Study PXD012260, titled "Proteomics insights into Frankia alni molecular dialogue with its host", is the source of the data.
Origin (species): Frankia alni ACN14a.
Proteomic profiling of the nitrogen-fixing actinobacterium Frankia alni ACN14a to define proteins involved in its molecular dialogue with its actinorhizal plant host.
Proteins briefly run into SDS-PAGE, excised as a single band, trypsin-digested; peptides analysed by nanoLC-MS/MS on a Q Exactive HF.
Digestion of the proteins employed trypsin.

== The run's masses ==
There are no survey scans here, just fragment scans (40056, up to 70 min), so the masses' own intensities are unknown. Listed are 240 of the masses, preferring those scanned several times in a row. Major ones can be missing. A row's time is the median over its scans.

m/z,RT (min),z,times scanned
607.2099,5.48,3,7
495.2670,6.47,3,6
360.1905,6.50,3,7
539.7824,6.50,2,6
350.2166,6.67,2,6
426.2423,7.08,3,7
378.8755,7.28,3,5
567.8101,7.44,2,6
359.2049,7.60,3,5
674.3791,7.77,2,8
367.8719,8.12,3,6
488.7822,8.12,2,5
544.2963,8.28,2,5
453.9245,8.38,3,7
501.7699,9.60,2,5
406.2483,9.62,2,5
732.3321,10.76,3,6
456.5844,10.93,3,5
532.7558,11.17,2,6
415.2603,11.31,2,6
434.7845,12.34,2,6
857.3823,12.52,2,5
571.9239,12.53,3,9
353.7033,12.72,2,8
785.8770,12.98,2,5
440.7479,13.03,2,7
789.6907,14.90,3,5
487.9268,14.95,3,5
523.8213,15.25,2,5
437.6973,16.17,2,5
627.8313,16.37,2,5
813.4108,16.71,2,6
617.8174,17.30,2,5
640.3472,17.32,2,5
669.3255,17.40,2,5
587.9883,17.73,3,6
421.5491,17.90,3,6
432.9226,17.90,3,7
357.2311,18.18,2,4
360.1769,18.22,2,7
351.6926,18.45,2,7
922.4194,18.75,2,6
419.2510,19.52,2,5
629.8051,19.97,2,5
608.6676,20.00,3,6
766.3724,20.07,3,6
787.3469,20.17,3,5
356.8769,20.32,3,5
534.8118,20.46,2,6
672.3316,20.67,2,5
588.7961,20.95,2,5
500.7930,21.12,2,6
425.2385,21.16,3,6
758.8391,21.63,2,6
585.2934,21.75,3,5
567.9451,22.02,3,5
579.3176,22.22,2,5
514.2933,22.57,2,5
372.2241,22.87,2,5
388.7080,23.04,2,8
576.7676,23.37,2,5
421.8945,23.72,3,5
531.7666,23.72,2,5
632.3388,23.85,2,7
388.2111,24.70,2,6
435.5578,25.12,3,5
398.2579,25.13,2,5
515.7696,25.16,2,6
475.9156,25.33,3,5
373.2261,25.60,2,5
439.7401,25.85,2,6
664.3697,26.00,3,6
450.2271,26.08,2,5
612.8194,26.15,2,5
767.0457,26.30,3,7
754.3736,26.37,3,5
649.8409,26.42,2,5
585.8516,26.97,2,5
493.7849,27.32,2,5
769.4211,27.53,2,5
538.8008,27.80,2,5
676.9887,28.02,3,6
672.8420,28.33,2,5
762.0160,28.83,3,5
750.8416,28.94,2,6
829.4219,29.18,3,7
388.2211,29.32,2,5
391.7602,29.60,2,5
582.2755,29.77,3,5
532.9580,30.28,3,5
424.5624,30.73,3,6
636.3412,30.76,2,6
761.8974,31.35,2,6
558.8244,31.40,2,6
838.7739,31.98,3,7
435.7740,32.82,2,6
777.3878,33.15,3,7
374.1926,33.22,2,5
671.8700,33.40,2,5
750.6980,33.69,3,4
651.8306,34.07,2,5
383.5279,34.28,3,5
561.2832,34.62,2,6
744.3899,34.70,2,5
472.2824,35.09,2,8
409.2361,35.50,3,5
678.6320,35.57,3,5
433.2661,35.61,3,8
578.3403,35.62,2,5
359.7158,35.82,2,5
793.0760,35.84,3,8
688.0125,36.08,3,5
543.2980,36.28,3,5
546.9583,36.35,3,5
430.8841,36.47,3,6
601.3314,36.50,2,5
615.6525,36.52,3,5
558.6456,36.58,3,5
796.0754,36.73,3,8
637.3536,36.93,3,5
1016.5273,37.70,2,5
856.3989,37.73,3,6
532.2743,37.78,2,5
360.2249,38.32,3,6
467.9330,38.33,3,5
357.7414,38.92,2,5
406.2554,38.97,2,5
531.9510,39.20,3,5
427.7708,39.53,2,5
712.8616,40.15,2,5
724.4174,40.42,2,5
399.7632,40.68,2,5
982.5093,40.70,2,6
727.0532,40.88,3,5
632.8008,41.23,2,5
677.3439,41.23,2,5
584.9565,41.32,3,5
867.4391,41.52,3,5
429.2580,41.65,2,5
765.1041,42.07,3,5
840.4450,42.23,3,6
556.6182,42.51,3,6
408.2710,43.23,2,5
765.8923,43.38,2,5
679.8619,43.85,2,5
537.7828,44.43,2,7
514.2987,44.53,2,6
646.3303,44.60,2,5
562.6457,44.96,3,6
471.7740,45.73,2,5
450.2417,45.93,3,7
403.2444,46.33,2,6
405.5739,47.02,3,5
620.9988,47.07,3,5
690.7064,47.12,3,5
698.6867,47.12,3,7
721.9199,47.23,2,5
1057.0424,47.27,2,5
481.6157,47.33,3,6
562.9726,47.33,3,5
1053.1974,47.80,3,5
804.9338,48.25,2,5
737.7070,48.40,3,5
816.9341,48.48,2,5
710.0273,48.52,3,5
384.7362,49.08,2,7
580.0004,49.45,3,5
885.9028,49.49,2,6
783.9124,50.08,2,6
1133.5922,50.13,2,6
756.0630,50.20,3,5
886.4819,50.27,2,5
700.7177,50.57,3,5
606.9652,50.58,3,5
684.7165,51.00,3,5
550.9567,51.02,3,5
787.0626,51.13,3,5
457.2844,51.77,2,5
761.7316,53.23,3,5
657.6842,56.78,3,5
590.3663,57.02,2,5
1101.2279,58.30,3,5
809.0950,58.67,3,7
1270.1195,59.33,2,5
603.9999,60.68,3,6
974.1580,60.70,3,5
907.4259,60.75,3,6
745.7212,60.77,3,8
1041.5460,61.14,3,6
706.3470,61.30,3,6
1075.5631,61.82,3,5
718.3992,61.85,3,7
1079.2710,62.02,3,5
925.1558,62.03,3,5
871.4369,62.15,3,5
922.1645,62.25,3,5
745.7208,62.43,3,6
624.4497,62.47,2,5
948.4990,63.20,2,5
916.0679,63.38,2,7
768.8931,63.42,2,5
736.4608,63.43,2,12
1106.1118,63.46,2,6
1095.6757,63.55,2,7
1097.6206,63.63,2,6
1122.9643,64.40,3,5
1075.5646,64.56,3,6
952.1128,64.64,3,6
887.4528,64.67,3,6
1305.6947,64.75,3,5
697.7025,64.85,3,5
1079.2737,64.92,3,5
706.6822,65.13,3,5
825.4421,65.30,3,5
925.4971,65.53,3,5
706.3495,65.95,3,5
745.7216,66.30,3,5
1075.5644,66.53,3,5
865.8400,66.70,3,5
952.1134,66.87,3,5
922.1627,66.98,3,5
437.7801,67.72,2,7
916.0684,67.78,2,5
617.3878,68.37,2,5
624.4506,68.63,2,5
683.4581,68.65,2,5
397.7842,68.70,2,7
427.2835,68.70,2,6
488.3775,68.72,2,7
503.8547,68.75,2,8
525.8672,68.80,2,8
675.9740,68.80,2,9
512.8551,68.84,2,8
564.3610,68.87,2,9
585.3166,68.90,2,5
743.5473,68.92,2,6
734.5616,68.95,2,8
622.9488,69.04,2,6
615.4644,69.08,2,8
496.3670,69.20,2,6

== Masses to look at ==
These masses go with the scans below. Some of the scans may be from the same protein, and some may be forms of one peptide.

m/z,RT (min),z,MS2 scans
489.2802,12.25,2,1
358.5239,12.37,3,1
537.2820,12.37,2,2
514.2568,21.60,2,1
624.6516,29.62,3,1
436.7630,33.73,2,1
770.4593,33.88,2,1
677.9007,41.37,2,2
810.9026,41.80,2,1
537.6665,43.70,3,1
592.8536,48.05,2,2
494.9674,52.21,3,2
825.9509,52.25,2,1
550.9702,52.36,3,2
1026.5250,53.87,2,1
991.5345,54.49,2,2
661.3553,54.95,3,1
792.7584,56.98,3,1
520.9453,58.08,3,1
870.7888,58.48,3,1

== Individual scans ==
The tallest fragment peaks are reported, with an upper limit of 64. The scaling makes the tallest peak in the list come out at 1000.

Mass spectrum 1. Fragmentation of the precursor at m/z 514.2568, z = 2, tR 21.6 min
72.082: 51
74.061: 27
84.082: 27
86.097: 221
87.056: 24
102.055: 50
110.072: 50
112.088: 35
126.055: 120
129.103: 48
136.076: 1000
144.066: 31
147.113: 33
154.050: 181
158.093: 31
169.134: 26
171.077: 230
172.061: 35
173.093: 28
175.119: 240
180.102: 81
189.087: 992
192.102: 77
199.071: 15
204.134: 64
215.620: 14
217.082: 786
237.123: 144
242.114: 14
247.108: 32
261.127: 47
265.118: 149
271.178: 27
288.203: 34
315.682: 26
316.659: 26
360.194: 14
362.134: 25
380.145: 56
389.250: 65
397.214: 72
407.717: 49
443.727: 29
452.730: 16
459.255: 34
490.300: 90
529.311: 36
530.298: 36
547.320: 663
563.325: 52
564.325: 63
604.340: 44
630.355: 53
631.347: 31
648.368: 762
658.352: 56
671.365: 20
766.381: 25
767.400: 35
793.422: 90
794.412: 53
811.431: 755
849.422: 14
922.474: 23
Top candidate: SEYTGTTLR
Conf.: very strong
Peaks accounted for: 74.061 = immonium T, 86.097 = immonium L/I, 102.055 = immonium E, 112.088 = immonium R-NH3, 136.076 = immonium Y, 158.093 = y1-NH3, 175.119 = y1, 189.087 = a2, 199.071 = b2-H2O, 217.082 = b2, 237.123 = internal YT-CO, 247.108 = internal YT-H2O, 265.118 = internal YT, 271.178 = y2-NH3, 288.203 = y2, 315.682 = y6-H2O++, 362.134 = b3-H2O, 380.145 = b3, 389.250 = y3, 397.214 = y7-H2O++, 490.300 = y4, 529.311 = y5-H2O, 530.298 = y5-NH3, 547.320 = y5, 630.355 = y6-H2O, 631.347 = y6-NH3, 648.368 = y6, 793.422 = y7-H2O, 794.412 = y7-NH3, 811.431 = y7

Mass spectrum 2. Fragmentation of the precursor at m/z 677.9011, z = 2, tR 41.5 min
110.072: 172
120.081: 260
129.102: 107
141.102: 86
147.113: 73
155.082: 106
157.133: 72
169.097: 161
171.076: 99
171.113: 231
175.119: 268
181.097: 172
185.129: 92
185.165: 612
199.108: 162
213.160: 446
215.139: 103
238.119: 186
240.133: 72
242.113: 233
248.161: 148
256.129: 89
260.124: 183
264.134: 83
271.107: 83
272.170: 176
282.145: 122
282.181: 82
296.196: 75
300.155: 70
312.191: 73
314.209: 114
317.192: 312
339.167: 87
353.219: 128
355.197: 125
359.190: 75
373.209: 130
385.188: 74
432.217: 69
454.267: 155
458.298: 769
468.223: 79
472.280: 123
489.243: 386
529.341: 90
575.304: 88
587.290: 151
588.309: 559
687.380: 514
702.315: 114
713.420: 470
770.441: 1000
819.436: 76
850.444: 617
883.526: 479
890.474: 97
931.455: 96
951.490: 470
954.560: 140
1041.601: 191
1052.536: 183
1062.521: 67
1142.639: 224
Top candidate: VLTSALGPSAPLTK
Conf.: very strong
Peaks accounted for: 129.102 = y1-H2O, 147.113 = y1, 185.165 = a2, 213.160 = b2, 238.119 = internal PSA-H2O, 242.113 = internal GPS, 248.161 = y2, 256.129 = internal PSA, 260.124 = internal TSA, 282.181 = internal APL, 296.196 = b3-H2O, 312.191 = internal PLT, 314.209 = b3, 355.197 = internal LGPS, 373.209 = internal LTSA, 454.267 = b5-H2O, 458.298 = y4, 472.280 = b5, 529.341 = y5, 713.420 = y7, 770.441 = y8, 883.526 = y9, 954.560 = y10, 1041.601 = y11, 1142.639 = y12
Looks chimeric with: FGPTTYVVGDAAR (2+, m/z 677.34): 175.119 = y1, 317.192 = y3, 432.217 = y4, 489.243 = y5, 588.309 = y6, 687.380 = y7, 850.444 = y8, 951.490 = y9, 1052.536 = y10

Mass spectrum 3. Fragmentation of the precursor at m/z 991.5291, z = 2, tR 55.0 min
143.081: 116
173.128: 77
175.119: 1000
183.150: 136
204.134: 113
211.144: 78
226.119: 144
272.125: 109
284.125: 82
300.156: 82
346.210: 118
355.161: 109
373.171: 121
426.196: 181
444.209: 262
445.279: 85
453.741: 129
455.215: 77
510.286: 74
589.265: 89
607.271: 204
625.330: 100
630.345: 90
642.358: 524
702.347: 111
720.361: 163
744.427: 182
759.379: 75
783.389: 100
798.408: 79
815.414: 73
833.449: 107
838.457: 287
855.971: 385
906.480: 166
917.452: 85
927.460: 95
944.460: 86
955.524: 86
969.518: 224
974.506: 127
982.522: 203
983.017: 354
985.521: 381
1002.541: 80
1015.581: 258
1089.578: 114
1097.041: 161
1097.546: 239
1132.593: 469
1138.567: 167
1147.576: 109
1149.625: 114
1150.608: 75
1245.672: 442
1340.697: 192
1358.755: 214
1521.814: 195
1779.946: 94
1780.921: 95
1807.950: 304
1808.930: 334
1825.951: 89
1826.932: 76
Top candidate: AAETAYLLFFGRPQLER
Conf.: very strong
Peaks accounted for: 143.081 = b2, 175.119 = y1, 226.119 = internal PQ, 272.125 = b3, 355.161 = b4-H2O, 373.171 = b4, 426.196 = b5-H2O, 444.209 = b5, 589.265 = b6-H2O, 607.271 = b6, 625.330 = y5-NH3, 642.358 = y5, 702.347 = b7-H2O, 720.361 = b7, 815.414 = b8-H2O, 833.449 = b8, 838.457 = y7-NH3, 855.971 = y14++, 982.522 = prec-H2O++, 983.017 = prec-NH3++, 985.521 = y8-NH3, 1002.541 = y8, 1132.593 = y9-NH3, 1149.625 = y9, 1245.672 = y10-NH3, 1340.697 = b12, 1358.755 = y11-NH3, 1521.814 = y12-NH3, 1779.946 = a16, 1807.950 = b16

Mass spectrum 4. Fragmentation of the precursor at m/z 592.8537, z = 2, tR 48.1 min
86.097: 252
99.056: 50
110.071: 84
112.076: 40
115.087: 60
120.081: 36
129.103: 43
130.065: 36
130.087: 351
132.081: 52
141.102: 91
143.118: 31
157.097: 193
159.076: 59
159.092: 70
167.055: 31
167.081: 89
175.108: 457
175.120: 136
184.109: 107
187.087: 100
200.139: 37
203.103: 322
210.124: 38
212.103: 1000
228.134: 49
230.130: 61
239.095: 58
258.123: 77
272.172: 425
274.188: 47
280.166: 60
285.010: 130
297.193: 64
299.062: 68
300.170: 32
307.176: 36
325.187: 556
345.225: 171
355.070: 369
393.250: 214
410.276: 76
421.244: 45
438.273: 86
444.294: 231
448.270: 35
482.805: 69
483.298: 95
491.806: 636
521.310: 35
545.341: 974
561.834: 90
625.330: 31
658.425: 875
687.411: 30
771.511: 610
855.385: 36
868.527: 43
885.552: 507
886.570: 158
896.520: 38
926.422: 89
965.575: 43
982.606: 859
Top candidate: TTPNLLTVAVR
Conf.: very strong
Peaks accounted for: 86.097 = immonium L/I, 175.108 = a2, 175.120 = y1, 184.109 = internal PN-CO, 200.139 = internal NL-CO, 203.103 = b2, 212.103 = internal PN, 228.134 = internal NL, 274.188 = y2, 325.187 = internal PNL, 345.225 = y3, 438.273 = internal PNLL, 444.294 = y4, 482.805 = y9-H2O++, 483.298 = y9-NH3++, 491.806 = y9++, 545.341 = y5, 658.425 = y6, 771.511 = y7, 868.527 = y8-NH3, 885.552 = y8, 965.575 = y9-NH3, 982.606 = y9

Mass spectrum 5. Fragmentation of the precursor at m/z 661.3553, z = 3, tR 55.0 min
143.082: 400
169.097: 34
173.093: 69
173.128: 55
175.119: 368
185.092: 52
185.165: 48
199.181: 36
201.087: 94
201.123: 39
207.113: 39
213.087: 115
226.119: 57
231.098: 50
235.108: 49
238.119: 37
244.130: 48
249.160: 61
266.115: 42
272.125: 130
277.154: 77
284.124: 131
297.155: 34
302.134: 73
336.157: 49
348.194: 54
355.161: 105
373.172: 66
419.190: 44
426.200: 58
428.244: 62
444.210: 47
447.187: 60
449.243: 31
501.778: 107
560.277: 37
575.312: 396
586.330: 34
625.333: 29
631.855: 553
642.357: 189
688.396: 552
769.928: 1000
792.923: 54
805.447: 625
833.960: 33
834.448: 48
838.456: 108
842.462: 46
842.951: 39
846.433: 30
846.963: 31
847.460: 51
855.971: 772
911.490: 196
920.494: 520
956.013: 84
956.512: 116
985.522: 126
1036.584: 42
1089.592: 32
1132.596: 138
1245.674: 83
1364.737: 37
Same neutral mass as scan 3, at another charge and at about the same time. Shared peaks include that scan's b2, b3, b4, b5, y1, y5 and y14++.
Top candidate: AAETAYLLFFGRPQLER
Conf.: very strong
Peaks accounted for: 143.082 = b2, 173.093 = internal TA, 175.119 = y1, 201.087 = internal AE, 207.113 = internal AY-CO, 213.087 = internal ET-H2O, 226.119 = internal PQ, 231.098 = internal ET, 235.108 = internal AY, 244.130 = a3, 249.160 = internal YL-CO, 272.125 = b3, 277.154 = internal YL, 284.124 = internal AET-H2O, 302.134 = internal AET, 336.157 = internal TAY, 348.194 = internal AYL, 355.161 = b4-H2O, 373.172 = b4, 426.200 = b5-H2O, 428.244 = y7++, 444.210 = b5, 449.243 = internal TAYL, 501.778 = y8++, 575.312 = y9++, 625.333 = y5-NH3, 631.855 = y10++, 642.357 = y5, 688.396 = y11++, 769.928 = y12++, 805.447 = y13++, 838.456 = y7-NH3, 846.963 = y14-H2O++, 847.460 = y14-NH3++, 855.971 = y14++, 911.490 = y15-H2O++, 920.494 = y15++, 956.013 = y16++, 956.512 = y16++ isotope, 985.522 = y8-NH3, 1132.596 = y9-NH3, 1245.674 = y10-NH3

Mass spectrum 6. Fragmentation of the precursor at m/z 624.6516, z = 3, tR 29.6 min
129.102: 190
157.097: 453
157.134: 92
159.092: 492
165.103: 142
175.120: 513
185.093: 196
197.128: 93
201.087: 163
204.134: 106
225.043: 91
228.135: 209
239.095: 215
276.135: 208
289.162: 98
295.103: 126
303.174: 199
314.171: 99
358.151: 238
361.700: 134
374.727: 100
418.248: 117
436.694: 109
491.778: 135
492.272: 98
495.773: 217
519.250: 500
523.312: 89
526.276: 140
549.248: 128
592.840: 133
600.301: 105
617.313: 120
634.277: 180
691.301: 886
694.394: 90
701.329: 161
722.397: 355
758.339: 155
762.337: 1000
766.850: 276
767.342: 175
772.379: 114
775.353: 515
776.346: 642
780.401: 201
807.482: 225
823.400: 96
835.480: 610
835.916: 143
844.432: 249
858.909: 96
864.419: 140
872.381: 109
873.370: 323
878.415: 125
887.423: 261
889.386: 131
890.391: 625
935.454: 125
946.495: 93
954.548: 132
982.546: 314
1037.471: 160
Top candidate: SPQGRPVIFQAGDSEAGR
Conf.: very strong
Peaks accounted for: 157.097 = a2, 175.120 = y1, 185.093 = b2, 197.128 = internal PV, 201.087 = internal EA, 276.135 = internal FQ, 303.174 = y3, 361.700 = b7++, 418.248 = b8++, 436.694 = y9-H2O++, 491.778 = b9++, 519.250 = y5, 526.276 = b5, 634.277 = y6, 691.301 = y7, 722.397 = b7, 762.337 = y8, 780.401 = y15++, 807.482 = a8, 835.480 = b8, 835.916 = y16-NH3++, 844.432 = y16++, 872.381 = y9-H2O, 873.370 = y9-NH3, 890.391 = y9, 954.548 = a9, 982.546 = b9, 1037.471 = y10

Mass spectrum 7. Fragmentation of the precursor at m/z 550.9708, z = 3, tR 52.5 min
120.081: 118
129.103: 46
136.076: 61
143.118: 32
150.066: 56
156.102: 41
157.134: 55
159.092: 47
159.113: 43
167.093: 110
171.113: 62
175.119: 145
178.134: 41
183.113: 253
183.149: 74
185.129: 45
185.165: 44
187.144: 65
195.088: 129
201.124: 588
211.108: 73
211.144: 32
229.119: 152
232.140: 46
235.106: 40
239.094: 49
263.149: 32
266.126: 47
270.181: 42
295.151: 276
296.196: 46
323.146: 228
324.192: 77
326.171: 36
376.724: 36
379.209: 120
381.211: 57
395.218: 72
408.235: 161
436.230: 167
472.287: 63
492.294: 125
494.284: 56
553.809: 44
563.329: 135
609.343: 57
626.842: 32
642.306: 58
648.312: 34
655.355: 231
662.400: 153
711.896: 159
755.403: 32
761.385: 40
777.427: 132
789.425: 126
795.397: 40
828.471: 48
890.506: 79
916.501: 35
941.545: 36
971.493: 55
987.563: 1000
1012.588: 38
Top candidate: EVLGAGHPIDVALFGR
Conf.: very strong
Peaks accounted for: 120.081 = immonium F, 143.118 = internal LG-CO, 157.134 = internal AL-CO, 167.093 = internal GH-CO, 171.113 = internal LG, 175.119 = y1, 183.149 = internal PI-CO, 185.129 = internal AL, 195.088 = internal GH, 201.124 = a2, 211.108 = b2-H2O, 211.144 = internal PI, 229.119 = b2, 232.140 = y2, 266.126 = internal AGH, 270.181 = internal VLG, 323.146 = internal GAGH, 324.192 = b3-H2O, 326.171 = internal PID, 379.209 = y3, 381.211 = b4-H2O, 492.294 = y4, 494.284 = y9++, 553.809 = y10-H2O++, 563.329 = y5, 626.842 = y12++, 655.355 = y13++, 662.400 = y6, 711.896 = y14++, 777.427 = y7, 890.506 = y8, 971.493 = b10-H2O, 987.563 = y9

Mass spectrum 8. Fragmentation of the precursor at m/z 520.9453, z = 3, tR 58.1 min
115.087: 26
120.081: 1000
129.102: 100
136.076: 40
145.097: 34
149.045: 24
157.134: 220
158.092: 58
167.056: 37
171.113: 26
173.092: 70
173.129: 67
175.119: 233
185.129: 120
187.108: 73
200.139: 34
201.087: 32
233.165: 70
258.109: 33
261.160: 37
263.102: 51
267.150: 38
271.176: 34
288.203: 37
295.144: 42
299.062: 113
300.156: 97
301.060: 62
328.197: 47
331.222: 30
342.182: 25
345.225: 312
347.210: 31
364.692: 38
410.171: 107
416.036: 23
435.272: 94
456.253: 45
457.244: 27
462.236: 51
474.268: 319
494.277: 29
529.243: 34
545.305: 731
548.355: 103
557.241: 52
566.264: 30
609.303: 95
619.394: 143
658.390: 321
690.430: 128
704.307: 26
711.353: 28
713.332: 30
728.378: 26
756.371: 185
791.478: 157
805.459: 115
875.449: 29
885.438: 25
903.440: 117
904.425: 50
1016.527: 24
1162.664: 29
Top candidate: AKFDFFFLAEGLR
Conf.: very strong
Peaks accounted for: 120.081 = immonium F, 157.134 = internal LA-CO, 158.092 = y1-NH3, 171.113 = internal GL, 173.092 = internal AE-CO, 175.119 = y1, 185.129 = internal LA, 200.139 = b2, 201.087 = internal AE, 233.165 = internal FL-CO, 258.109 = internal AEG, 261.160 = internal FL, 263.102 = internal FD, 267.150 = internal FF-CO, 271.176 = y2-NH3, 288.203 = y2, 295.144 = internal FF, 300.156 = internal EGL, 328.197 = y3-NH3, 345.225 = y3, 347.210 = b3, 410.171 = internal FDF, 456.253 = y4-H2O, 457.244 = y4-NH3, 462.236 = b4, 474.268 = y4, 545.305 = y5, 557.241 = internal FDFF, 609.303 = b5, 658.390 = y6, 728.378 = a6, 756.371 = b6, 805.459 = y7, 875.449 = a7, 885.438 = b7-H2O, 903.440 = b7, 1016.527 = b8

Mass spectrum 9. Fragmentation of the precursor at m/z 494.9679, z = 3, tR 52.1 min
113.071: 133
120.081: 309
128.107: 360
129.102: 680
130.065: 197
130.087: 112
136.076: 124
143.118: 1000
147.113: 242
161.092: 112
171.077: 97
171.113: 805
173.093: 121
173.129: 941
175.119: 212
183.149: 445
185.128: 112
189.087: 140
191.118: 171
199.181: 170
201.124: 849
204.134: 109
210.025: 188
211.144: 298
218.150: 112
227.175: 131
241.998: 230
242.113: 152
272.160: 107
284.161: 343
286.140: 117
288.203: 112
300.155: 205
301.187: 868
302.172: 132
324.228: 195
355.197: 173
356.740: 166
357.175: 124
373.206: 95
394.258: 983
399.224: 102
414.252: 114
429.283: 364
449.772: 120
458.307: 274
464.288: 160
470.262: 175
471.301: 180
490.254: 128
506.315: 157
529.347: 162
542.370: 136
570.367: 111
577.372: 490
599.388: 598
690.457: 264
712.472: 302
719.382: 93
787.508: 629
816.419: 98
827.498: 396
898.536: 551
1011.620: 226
Top candidate: VATSLLADLGIKPGK
Conf.: very strong
Peaks accounted for: 129.102 = y1-H2O, 130.087 = y1-NH3, 143.118 = a2, 147.113 = y1, 171.113 = b2, 204.134 = y2, 272.160 = b3, 284.161 = y3-NH3, 286.140 = internal DLG, 300.155 = internal LAD, 301.187 = y3, 302.172 = internal TSL, 356.740 = y7++, 357.175 = internal ADLG, 373.206 = internal ATSL, 399.224 = internal DLGI, 414.252 = y8++, 429.283 = y4, 449.772 = y9++, 506.315 = y10++, 542.370 = y5, 599.388 = y6, 712.472 = y7, 827.498 = y8, 898.536 = y9, 1011.620 = y10

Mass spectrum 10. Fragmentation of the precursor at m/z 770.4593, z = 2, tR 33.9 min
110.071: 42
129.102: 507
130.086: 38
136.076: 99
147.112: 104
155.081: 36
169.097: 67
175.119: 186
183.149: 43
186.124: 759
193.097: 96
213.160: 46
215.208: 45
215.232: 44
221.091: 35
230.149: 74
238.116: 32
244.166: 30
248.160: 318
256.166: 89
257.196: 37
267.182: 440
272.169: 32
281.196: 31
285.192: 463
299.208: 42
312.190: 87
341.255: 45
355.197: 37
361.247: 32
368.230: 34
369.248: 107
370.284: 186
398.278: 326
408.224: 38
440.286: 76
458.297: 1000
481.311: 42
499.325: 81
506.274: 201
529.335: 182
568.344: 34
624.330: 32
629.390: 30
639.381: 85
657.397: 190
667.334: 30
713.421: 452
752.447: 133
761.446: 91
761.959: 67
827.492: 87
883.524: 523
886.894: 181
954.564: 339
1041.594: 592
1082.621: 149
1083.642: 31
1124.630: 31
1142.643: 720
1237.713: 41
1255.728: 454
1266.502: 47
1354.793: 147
Compared with scan 2, this peptide measures about 185.12 Da heavier. Recurring here: scan 2's y2, y4, y5, y7, y9, y10, y11 and y12. Shifted by that mass: scan 2's b2 to 398.278 (b4 here), b3 to 499.325 (b5 here), b5 to 657.397 (b7 here).
Top candidate: GKVLTSALGPSAPLTK
Conf.: very strong
Peaks accounted for: 129.102 = y1-H2O, 130.086 = y1-NH3, 147.112 = y1, 155.081 = internal GP, 169.097 = b2-NH3, 186.124 = b2, 213.160 = internal VL, 230.149 = y2-H2O, 248.160 = y2, 257.196 = a3, 267.182 = b3-H2O, 285.192 = b3, 312.190 = internal PLT, 341.255 = internal KVL, 355.197 = internal LGPS, 361.247 = y3, 370.284 = a4, 398.278 = b4, 440.286 = y4-H2O, 458.297 = y4, 481.311 = b5-H2O, 499.325 = b5, 529.335 = y5, 568.344 = b6-H2O, 639.381 = b7-H2O, 657.397 = b7, 713.421 = y7, 761.446 = prec-H2O++, 827.492 = b9, 883.524 = y9, 954.564 = y10, 1041.594 = y11, 1082.621 = b12, 1124.630 = y12-H2O, 1142.643 = y12, 1237.713 = y13-H2O, 1255.728 = y13, 1354.793 = y14

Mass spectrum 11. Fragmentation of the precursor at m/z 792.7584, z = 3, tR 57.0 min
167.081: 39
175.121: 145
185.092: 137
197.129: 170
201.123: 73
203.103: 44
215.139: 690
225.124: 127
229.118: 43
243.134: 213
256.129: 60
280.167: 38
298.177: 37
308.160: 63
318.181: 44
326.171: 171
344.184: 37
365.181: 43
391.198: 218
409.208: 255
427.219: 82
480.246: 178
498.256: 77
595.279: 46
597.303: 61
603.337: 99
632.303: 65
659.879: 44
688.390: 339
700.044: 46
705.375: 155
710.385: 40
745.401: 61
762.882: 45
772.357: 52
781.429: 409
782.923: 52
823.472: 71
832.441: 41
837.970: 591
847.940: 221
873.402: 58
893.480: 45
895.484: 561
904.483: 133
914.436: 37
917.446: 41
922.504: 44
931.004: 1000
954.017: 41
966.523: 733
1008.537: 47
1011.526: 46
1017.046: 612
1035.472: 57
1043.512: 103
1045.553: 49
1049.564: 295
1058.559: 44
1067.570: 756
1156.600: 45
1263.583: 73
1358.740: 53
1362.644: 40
Top candidate: ELTTAADLWGLRPELIASTYR
Conf.: very strong
Peaks accounted for: 175.121 = y1, 185.092 = internal TT-H2O, 201.123 = internal DL-CO, 203.103 = internal TT, 215.139 = a2, 225.124 = b2-H2O, 229.118 = internal DL, 243.134 = b2, 326.171 = b3-H2O, 344.184 = b3, 427.219 = b4-H2O, 498.256 = b5-H2O, 597.303 = y5, 603.337 = y10++, 659.879 = y11++, 688.390 = y12++, 710.385 = y6, 781.429 = y13++, 823.472 = y7, 837.970 = y14++, 895.484 = y15++, 931.004 = y16++, 966.523 = y17++, 1008.537 = y18-NH3++, 1011.526 = b19-NH3++, 1017.046 = y18++, 1049.564 = y9, 1058.559 = y19-H2O++, 1067.570 = y19++, 1358.740 = y12-NH3

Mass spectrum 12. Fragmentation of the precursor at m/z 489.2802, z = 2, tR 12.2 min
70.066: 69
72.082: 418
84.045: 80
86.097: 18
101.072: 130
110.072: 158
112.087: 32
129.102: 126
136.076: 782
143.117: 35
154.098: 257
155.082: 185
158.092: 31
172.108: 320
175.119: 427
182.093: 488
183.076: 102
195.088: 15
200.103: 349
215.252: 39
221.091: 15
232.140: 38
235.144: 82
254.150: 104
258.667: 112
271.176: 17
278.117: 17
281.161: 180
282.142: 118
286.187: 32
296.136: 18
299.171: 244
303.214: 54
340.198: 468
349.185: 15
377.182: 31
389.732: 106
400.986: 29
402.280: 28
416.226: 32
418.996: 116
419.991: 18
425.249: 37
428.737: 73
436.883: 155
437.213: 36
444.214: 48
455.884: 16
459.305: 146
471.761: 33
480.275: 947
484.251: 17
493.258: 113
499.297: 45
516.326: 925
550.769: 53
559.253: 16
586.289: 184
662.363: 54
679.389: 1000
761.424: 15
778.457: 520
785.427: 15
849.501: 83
Top candidate: QAVYGGVKR
Conf.: very strong
Peaks accounted for: 72.082 = immonium V, 84.045 = immonium Q-NH3, 101.072 = a1, 112.087 = immonium R-NH3, 136.076 = immonium Y, 158.092 = y1-NH3, 172.108 = a2, 175.119 = y1, 182.093 = b2-H2O, 183.076 = b2-NH3, 200.103 = b2, 221.091 = internal YG, 258.667 = y5++, 271.176 = a3, 281.161 = b3-H2O, 282.142 = b3-NH3, 286.187 = y2-NH3, 299.171 = b3, 303.214 = y2, 340.198 = y6++, 377.182 = internal VYGG, 389.732 = y7++, 402.280 = y3, 425.249 = y8++, 459.305 = y4, 480.275 = prec-H2O++, 499.297 = y5-NH3, 516.326 = y5, 559.253 = b6-NH3, 662.363 = y6-NH3, 679.389 = y6, 761.424 = y7-NH3, 778.457 = y7, 785.427 = b8-H2O, 849.501 = y8

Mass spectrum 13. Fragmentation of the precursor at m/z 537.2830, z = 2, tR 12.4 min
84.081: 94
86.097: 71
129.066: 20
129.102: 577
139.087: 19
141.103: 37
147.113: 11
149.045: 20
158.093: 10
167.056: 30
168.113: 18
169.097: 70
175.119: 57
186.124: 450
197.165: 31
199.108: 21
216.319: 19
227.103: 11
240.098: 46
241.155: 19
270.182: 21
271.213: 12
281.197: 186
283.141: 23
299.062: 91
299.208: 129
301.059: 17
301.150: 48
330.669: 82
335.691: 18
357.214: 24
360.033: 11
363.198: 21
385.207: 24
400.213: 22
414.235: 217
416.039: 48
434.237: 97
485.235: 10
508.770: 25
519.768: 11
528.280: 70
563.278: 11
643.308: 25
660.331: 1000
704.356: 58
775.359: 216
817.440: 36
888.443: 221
Top candidate: GKLDPEASTR
Conf.: very strong
Peaks accounted for: 84.081 = immonium K-NH3, 86.097 = immonium L/I, 158.093 = y1-NH3, 168.113 = b2-H2O, 169.097 = b2-NH3, 175.119 = y1, 186.124 = b2, 199.108 = internal PE-CO, 227.103 = internal PE, 271.213 = a3, 281.197 = b3-H2O, 299.208 = b3, 330.669 = y6++, 357.214 = internal KLD, 363.198 = y3, 414.235 = b4, 434.237 = y4, 508.770 = y9++, 528.280 = prec-H2O++, 563.278 = y5, 643.308 = y6-NH3, 660.331 = y6, 775.359 = y7, 888.443 = y8

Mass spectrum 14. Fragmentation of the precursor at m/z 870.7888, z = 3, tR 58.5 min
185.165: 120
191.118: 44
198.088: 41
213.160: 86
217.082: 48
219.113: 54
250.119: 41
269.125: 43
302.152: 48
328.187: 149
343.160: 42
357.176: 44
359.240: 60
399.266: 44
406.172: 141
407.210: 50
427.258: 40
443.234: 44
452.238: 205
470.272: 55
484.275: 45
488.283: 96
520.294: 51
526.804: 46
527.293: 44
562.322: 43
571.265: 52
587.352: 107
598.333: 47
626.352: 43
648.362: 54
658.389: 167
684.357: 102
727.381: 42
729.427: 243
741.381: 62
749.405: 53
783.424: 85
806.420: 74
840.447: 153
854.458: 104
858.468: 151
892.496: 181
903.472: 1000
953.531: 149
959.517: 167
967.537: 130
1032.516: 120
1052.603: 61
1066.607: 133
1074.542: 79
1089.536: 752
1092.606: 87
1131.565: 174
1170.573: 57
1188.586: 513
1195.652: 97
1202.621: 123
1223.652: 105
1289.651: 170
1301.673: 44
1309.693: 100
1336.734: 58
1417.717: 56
Top candidate: FATVGLHQLVENLGGDTEAAVEALR
Conf.: very strong
Peaks accounted for: 191.118 = a2, 219.113 = b2, 302.152 = b3-H2O, 343.160 = internal VEN, 357.176 = internal ENL, 359.240 = y3, 470.272 = y4-H2O, 484.275 = b9++, 488.283 = y4, 587.352 = y5, 598.333 = b11++, 658.389 = y6, 729.427 = y7, 854.458 = b8, 858.468 = y8, 959.517 = y9, 967.537 = b9, 1066.607 = b10, 1074.542 = y10, 1131.565 = y11, 1170.573 = y12-H2O, 1188.586 = y12, 1195.652 = b11, 1301.673 = y13, 1309.693 = b12
Looks chimeric with: NYQIMSIPTMAVFVK (2+, m/z 871.46): 406.172 = b3, 892.496 = y8, 1092.606 = y10, 1223.652 = y11, 1336.734 = y12

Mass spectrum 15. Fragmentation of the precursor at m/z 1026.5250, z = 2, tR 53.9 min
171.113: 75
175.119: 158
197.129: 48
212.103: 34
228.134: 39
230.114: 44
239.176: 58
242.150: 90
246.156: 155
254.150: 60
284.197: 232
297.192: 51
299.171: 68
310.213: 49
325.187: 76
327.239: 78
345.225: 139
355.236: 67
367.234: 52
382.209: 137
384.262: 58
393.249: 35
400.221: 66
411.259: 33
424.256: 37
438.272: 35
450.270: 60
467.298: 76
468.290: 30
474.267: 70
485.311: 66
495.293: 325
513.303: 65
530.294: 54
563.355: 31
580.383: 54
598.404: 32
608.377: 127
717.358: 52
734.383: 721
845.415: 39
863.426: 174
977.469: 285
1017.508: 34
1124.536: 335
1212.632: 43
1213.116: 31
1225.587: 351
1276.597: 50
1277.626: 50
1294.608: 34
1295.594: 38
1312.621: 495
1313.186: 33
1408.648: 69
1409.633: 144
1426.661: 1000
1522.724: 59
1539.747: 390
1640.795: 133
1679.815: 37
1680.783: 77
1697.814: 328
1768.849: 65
Top candidate: LGLAGTINSTFNEPYEVAR
Conf.: very strong
Peaks accounted for: 171.113 = b2, 175.119 = y1, 212.103 = internal AGT-H2O, 228.134 = internal IN, 230.114 = internal AGT, 242.150 = internal GLA, 246.156 = y2, 284.197 = b3, 299.171 = internal GLAG, 327.239 = a4, 345.225 = y3, 355.236 = b4, 474.267 = y4, 485.311 = a6, 495.293 = b6-H2O, 513.303 = b6, 608.377 = b7-H2O, 717.358 = y6-NH3, 734.383 = y6, 845.415 = y7-H2O, 863.426 = y7, 977.469 = y8, 1124.536 = y9, 1225.587 = y10, 1294.608 = y11-H2O, 1295.594 = y11-NH3, 1312.621 = y11, 1408.648 = y12-H2O, 1409.633 = y12-NH3, 1426.661 = y12, 1522.724 = y13-NH3, 1539.747 = y13, 1640.795 = y14, 1679.815 = y15-H2O, 1680.783 = y15-NH3, 1697.814 = y15, 1768.849 = y16

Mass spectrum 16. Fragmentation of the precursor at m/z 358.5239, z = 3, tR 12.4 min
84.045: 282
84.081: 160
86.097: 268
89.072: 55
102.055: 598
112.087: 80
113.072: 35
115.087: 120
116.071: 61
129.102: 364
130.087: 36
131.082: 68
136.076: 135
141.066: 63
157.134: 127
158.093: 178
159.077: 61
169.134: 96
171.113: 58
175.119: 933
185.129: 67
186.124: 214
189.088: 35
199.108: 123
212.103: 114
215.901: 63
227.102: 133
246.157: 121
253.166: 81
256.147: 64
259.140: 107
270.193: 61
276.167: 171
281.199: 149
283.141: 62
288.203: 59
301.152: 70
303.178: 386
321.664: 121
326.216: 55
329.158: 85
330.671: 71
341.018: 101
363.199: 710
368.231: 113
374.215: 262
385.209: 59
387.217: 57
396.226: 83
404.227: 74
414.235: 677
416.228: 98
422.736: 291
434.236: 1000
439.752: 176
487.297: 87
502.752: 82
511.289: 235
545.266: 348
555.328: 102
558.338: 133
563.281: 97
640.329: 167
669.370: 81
Same neutral mass as scan 13, in a different charge state and at about the same time. Recurring here: scan 13's b2, b4, y1, y3, y4, y5 and y6++.
Top candidate: GKLDPEASTR
Conf.: very strong
Peaks accounted for: 84.045 = immonium E-H2O, 84.081 = immonium K-NH3, 86.097 = immonium L/I, 102.055 = immonium E, 112.087 = immonium R-NH3, 131.082 = internal AS-CO, 141.066 = internal AS-H2O, 158.093 = y1-NH3, 159.077 = internal AS, 175.119 = y1, 186.124 = b2, 189.088 = internal ST, 199.108 = b4-NH3++, 227.102 = internal PE, 256.147 = b5++, 259.140 = y2-NH3, 276.167 = y2, 281.199 = b3-H2O, 321.664 = y6-H2O++, 330.671 = y6++, 363.199 = y3, 396.226 = b4-H2O, 414.235 = b4, 416.228 = y4-H2O, 434.236 = y4, 511.289 = b5, 545.266 = y5-H2O, 563.281 = y5, 640.329 = b6
Looks chimeric with: LRVADNTGAR (3+, m/z 358.20): 246.157 = y2, 270.193 = b2, 303.178 = y3, 404.227 = y4, 555.328 = b5, 669.370 = b6

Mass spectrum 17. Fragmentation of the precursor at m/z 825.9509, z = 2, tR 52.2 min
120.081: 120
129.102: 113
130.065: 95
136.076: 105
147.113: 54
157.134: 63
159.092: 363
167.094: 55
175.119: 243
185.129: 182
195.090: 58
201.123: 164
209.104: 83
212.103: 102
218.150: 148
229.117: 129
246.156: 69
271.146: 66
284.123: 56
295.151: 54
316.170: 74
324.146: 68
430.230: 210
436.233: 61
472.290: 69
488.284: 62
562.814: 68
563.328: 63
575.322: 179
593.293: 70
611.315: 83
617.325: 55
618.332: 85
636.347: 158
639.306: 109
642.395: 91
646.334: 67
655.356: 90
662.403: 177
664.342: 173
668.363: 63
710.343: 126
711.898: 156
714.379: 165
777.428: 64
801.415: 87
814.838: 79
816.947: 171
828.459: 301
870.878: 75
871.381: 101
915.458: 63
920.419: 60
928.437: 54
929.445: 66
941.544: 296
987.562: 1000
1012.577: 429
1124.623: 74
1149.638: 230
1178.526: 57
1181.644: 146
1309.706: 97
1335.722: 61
The same neutral mass as scan 7, in a different charge state and at about the same time. The peaks in common include that scan's b2, y1, y5, y6, y7, y9, y13++ and y14++.
Top candidate: EVLGAGHPIDVALFGR
Conf.: very strong
Peaks accounted for: 120.081 = immonium F, 175.119 = y1, 201.123 = a2, 229.117 = b2, 562.814 = y10++, 563.328 = y5, 618.332 = y12-NH3++, 636.347 = a7, 646.334 = b7-H2O, 655.356 = y13++, 662.403 = y6, 664.342 = b7, 711.898 = y14++, 777.428 = y7, 816.947 = prec-H2O++, 987.562 = y9, 1124.623 = y10, 1181.644 = y11, 1309.706 = y13

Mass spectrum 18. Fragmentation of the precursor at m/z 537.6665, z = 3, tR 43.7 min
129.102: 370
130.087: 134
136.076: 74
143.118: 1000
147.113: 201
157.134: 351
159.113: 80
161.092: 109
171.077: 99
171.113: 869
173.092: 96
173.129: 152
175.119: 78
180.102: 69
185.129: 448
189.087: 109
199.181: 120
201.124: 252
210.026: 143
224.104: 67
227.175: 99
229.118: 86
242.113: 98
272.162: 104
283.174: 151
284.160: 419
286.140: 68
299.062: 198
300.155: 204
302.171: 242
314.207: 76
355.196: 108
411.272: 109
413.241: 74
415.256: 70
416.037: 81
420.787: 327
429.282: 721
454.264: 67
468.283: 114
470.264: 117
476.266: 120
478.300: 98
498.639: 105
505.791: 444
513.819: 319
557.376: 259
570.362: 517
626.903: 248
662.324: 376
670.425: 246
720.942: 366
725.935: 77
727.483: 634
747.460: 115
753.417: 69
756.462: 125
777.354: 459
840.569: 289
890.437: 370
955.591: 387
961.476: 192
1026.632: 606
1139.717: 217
Relative to scan 9, the neutral mass is about 128.10 Da heavier. Recurring here: that scan's b2, b3 and y1. Moved by the same mass, divided by the ion's charge: scan 9's y3 to 429.282 (y4 here), y4 to 557.376 (y5 here), y6 to 727.483 (y7 here), y7 to 840.569 (y8 here), y7++ to 420.787 (y8++ here).
Top candidate: VATSLLADLGIKPGKK
Conf.: very strong
Peaks accounted for: 129.102 = y1-H2O, 130.087 = y1-NH3, 143.118 = a2, 147.113 = y1, 161.092 = internal TS-CO, 171.077 = internal TS-H2O, 171.113 = b2, 173.092 = internal AT, 173.129 = internal SL-CO, 189.087 = internal TS, 199.181 = internal LL-CO, 201.124 = internal SL, 227.175 = internal LL, 229.118 = internal DL, 272.162 = b3, 283.174 = internal KPG, 284.160 = internal TSL-H2O, 286.140 = internal DLG, 300.155 = internal LAD, 302.171 = internal TSL, 314.207 = internal SLL, 411.272 = y4-H2O, 415.256 = internal TSLL, 420.787 = y8++, 429.282 = y4, 454.264 = b5-H2O, 478.300 = y9++, 513.819 = y10++, 557.376 = y5, 570.362 = y11++, 626.903 = y12++, 670.425 = y13++, 720.942 = y14++, 727.483 = y7, 747.460 = y15-H2O++, 753.417 = b8-H2O, 756.462 = y15++, 840.569 = y8, 955.591 = y9, 1026.632 = y10, 1139.717 = y11
Looks chimeric with: LALDGEFGPR (2+, m/z 537.78): 175.119 = y1, 185.129 = b2, 413.241 = b4, 470.264 = b5, 662.324 = y6, 777.354 = y7, 890.437 = y8, 961.476 = y9

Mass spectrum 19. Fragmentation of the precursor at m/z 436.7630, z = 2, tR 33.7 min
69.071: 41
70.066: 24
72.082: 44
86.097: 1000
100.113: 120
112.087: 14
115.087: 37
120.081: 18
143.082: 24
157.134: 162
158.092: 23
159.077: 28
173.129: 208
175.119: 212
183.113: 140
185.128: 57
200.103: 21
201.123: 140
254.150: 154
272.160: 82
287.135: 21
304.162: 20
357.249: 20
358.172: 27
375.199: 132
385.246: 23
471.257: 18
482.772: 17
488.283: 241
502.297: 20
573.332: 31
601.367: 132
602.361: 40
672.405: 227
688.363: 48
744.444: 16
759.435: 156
Top candidate: ISALLAER
Conf.: very strong
Peaks accounted for: 86.097 = immonium L/I, 112.087 = immonium R-NH3, 157.134 = internal AL-CO, 158.092 = y1-NH3, 159.077 = internal SA, 173.129 = a2, 175.119 = y1, 183.113 = b2-H2O, 185.128 = internal AL, 201.123 = b2, 254.150 = b3-H2O, 272.160 = b3, 287.135 = y2-NH3, 304.162 = y2, 357.249 = a4, 358.172 = y3-NH3, 375.199 = y3, 385.246 = b4, 471.257 = y4-NH3, 488.283 = y4, 601.367 = y5, 672.405 = y6, 759.435 = y7

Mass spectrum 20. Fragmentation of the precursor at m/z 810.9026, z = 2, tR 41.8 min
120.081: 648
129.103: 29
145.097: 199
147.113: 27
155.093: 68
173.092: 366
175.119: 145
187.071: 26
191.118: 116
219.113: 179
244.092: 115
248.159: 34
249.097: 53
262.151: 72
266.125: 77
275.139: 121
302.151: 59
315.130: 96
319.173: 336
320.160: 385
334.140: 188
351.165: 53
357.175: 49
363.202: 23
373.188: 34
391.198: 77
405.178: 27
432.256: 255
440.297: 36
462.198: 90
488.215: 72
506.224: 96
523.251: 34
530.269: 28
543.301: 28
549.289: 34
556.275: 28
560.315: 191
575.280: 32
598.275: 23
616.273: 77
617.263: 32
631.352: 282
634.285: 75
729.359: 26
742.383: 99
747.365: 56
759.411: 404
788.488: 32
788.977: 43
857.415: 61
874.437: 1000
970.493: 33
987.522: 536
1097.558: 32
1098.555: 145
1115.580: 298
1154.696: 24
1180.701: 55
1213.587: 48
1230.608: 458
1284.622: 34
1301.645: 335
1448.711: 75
Top candidate: TAFADQIDQAQLGSR
Conf.: very strong
Peaks accounted for: 120.081 = immonium F, 145.097 = a2, 173.092 = b2, 175.119 = y1, 187.071 = internal AD, 191.118 = internal AF-CO, 219.113 = internal AF, 244.092 = internal DQ, 262.151 = y2, 302.151 = b3-H2O, 315.130 = internal ADQ, 319.173 = y3, 320.160 = b3, 334.140 = internal FAD, 357.175 = internal DQI, 363.202 = a4, 373.188 = b4-H2O, 391.198 = b4, 405.178 = internal AFAD, 432.256 = y4, 462.198 = internal FADQ, 488.215 = b5-H2O, 506.224 = b5, 549.289 = y10-H2O++, 560.315 = y5, 616.273 = b6-H2O, 617.263 = b6-NH3, 631.352 = y6, 634.285 = b6, 729.359 = b7-H2O, 742.383 = y7-NH3, 747.365 = b7, 759.411 = y7, 857.415 = y8-NH3, 874.437 = y8, 970.493 = y9-NH3, 987.522 = y9, 1098.555 = y10-NH3, 1115.580 = y10, 1213.587 = y11-NH3, 1230.608 = y11, 1284.622 = b12-H2O, 1301.645 = y12, 1448.711 = y13

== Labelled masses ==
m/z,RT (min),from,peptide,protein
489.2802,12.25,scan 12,QAVYGGVKR,Type I-E CRISPR-associated protein Cas7/Cse4/CasC (Q0RTG8)
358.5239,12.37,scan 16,GKLDPEASTR,Type I-E CRISPR-associated protein Cas7/Cse4/CasC (Q0RTG8)
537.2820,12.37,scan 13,GKLDPEASTR,Type I-E CRISPR-associated protein Cas7/Cse4/CasC (Q0RTG8)
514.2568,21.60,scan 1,SEYTGTTLR,FMNH2-utilizing oxygenase (Q0RG64)
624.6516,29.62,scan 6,SPQGRPVIFQAGDSEAGR,FMNH2-utilizing oxygenase (Q0RG64)
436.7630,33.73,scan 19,ISALLAER,Type I-E CRISPR-associated protein Cas7/Cse4/CasC (Q0RTG8)
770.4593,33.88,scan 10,GKVLTSALGPSAPLTK,Type I-E CRISPR-associated protein Cas7/Cse4/CasC (Q0RTG8)
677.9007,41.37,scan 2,VLTSALGPSAPLTK,Type I-E CRISPR-associated protein Cas7/Cse4/CasC (Q0RTG8)
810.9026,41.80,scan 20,TAFADQIDQAQLGSR,Type I-E CRISPR-associated protein Cas7/Cse4/CasC (Q0RTG8)
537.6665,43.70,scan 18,VATSLLADLGIKPGKK,Type I-E CRISPR-associated protein Cas7/Cse4/CasC (Q0RTG8)
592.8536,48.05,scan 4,TTPNLLTVAVR,Type I-E CRISPR-associated protein Cas7/Cse4/CasC (Q0RTG8)
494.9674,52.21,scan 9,VATSLLADLGIKPGK,Type I-E CRISPR-associated protein Cas7/Cse4/CasC (Q0RTG8)
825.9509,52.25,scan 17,EVLGAGHPIDVALFGR,Type I-E CRISPR-associated protein Cas7/Cse4/CasC (Q0RTG8)
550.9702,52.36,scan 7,EVLGAGHPIDVALFGR,Type I-E CRISPR-associated protein Cas7/Cse4/CasC (Q0RTG8)
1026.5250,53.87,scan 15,LGLAGTINSTFNEPYEVAR,FMNH2-utilizing oxygenase (Q0RG64)
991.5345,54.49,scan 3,AAETAYLLFFGRPQLER,Type I-E CRISPR-associated protein Cas7/Cse4/CasC (Q0RTG8)
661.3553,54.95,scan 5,AAETAYLLFFGRPQLER,Type I-E CRISPR-associated protein Cas7/Cse4/CasC (Q0RTG8)
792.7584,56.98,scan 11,ELTTAADLWGLRPELIASTYR,Type I-E CRISPR-associated protein Cas7/Cse4/CasC (Q0RTG8)
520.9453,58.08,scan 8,AKFDFFFLAEGLR,FMNH2-utilizing oxygenase (Q0RG64)
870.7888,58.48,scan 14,FATVGLHQLVENLGGDTEAAVEALR,Type I-E CRISPR-associated protein Cas7/Cse4/CasC (Q0RTG8)

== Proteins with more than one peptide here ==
- Scans 1, 6, 8 and 15: 4 peptides of FMNH2-utilizing oxygenase (FRAAL4884, Q0RG64). These scans cover residues 47-59, 92-110, 209-226 and 431-439 of its 448 residues.
- Scans 2, 3, 4, 5, 7, 9, 10, 11, 12, 13, 14, 16, 17, 18, 19 and 20: 13 peptides of Type I-E CRISPR-associated protein Cas7/Cse4/CasC (FRAAL0455, Q0RTG8). These scans cover residues 28-36, 50-64, 68-75, 80-122, 153-168, 230-254, 276-286, 319-339 and 347-362 of its 380 residues.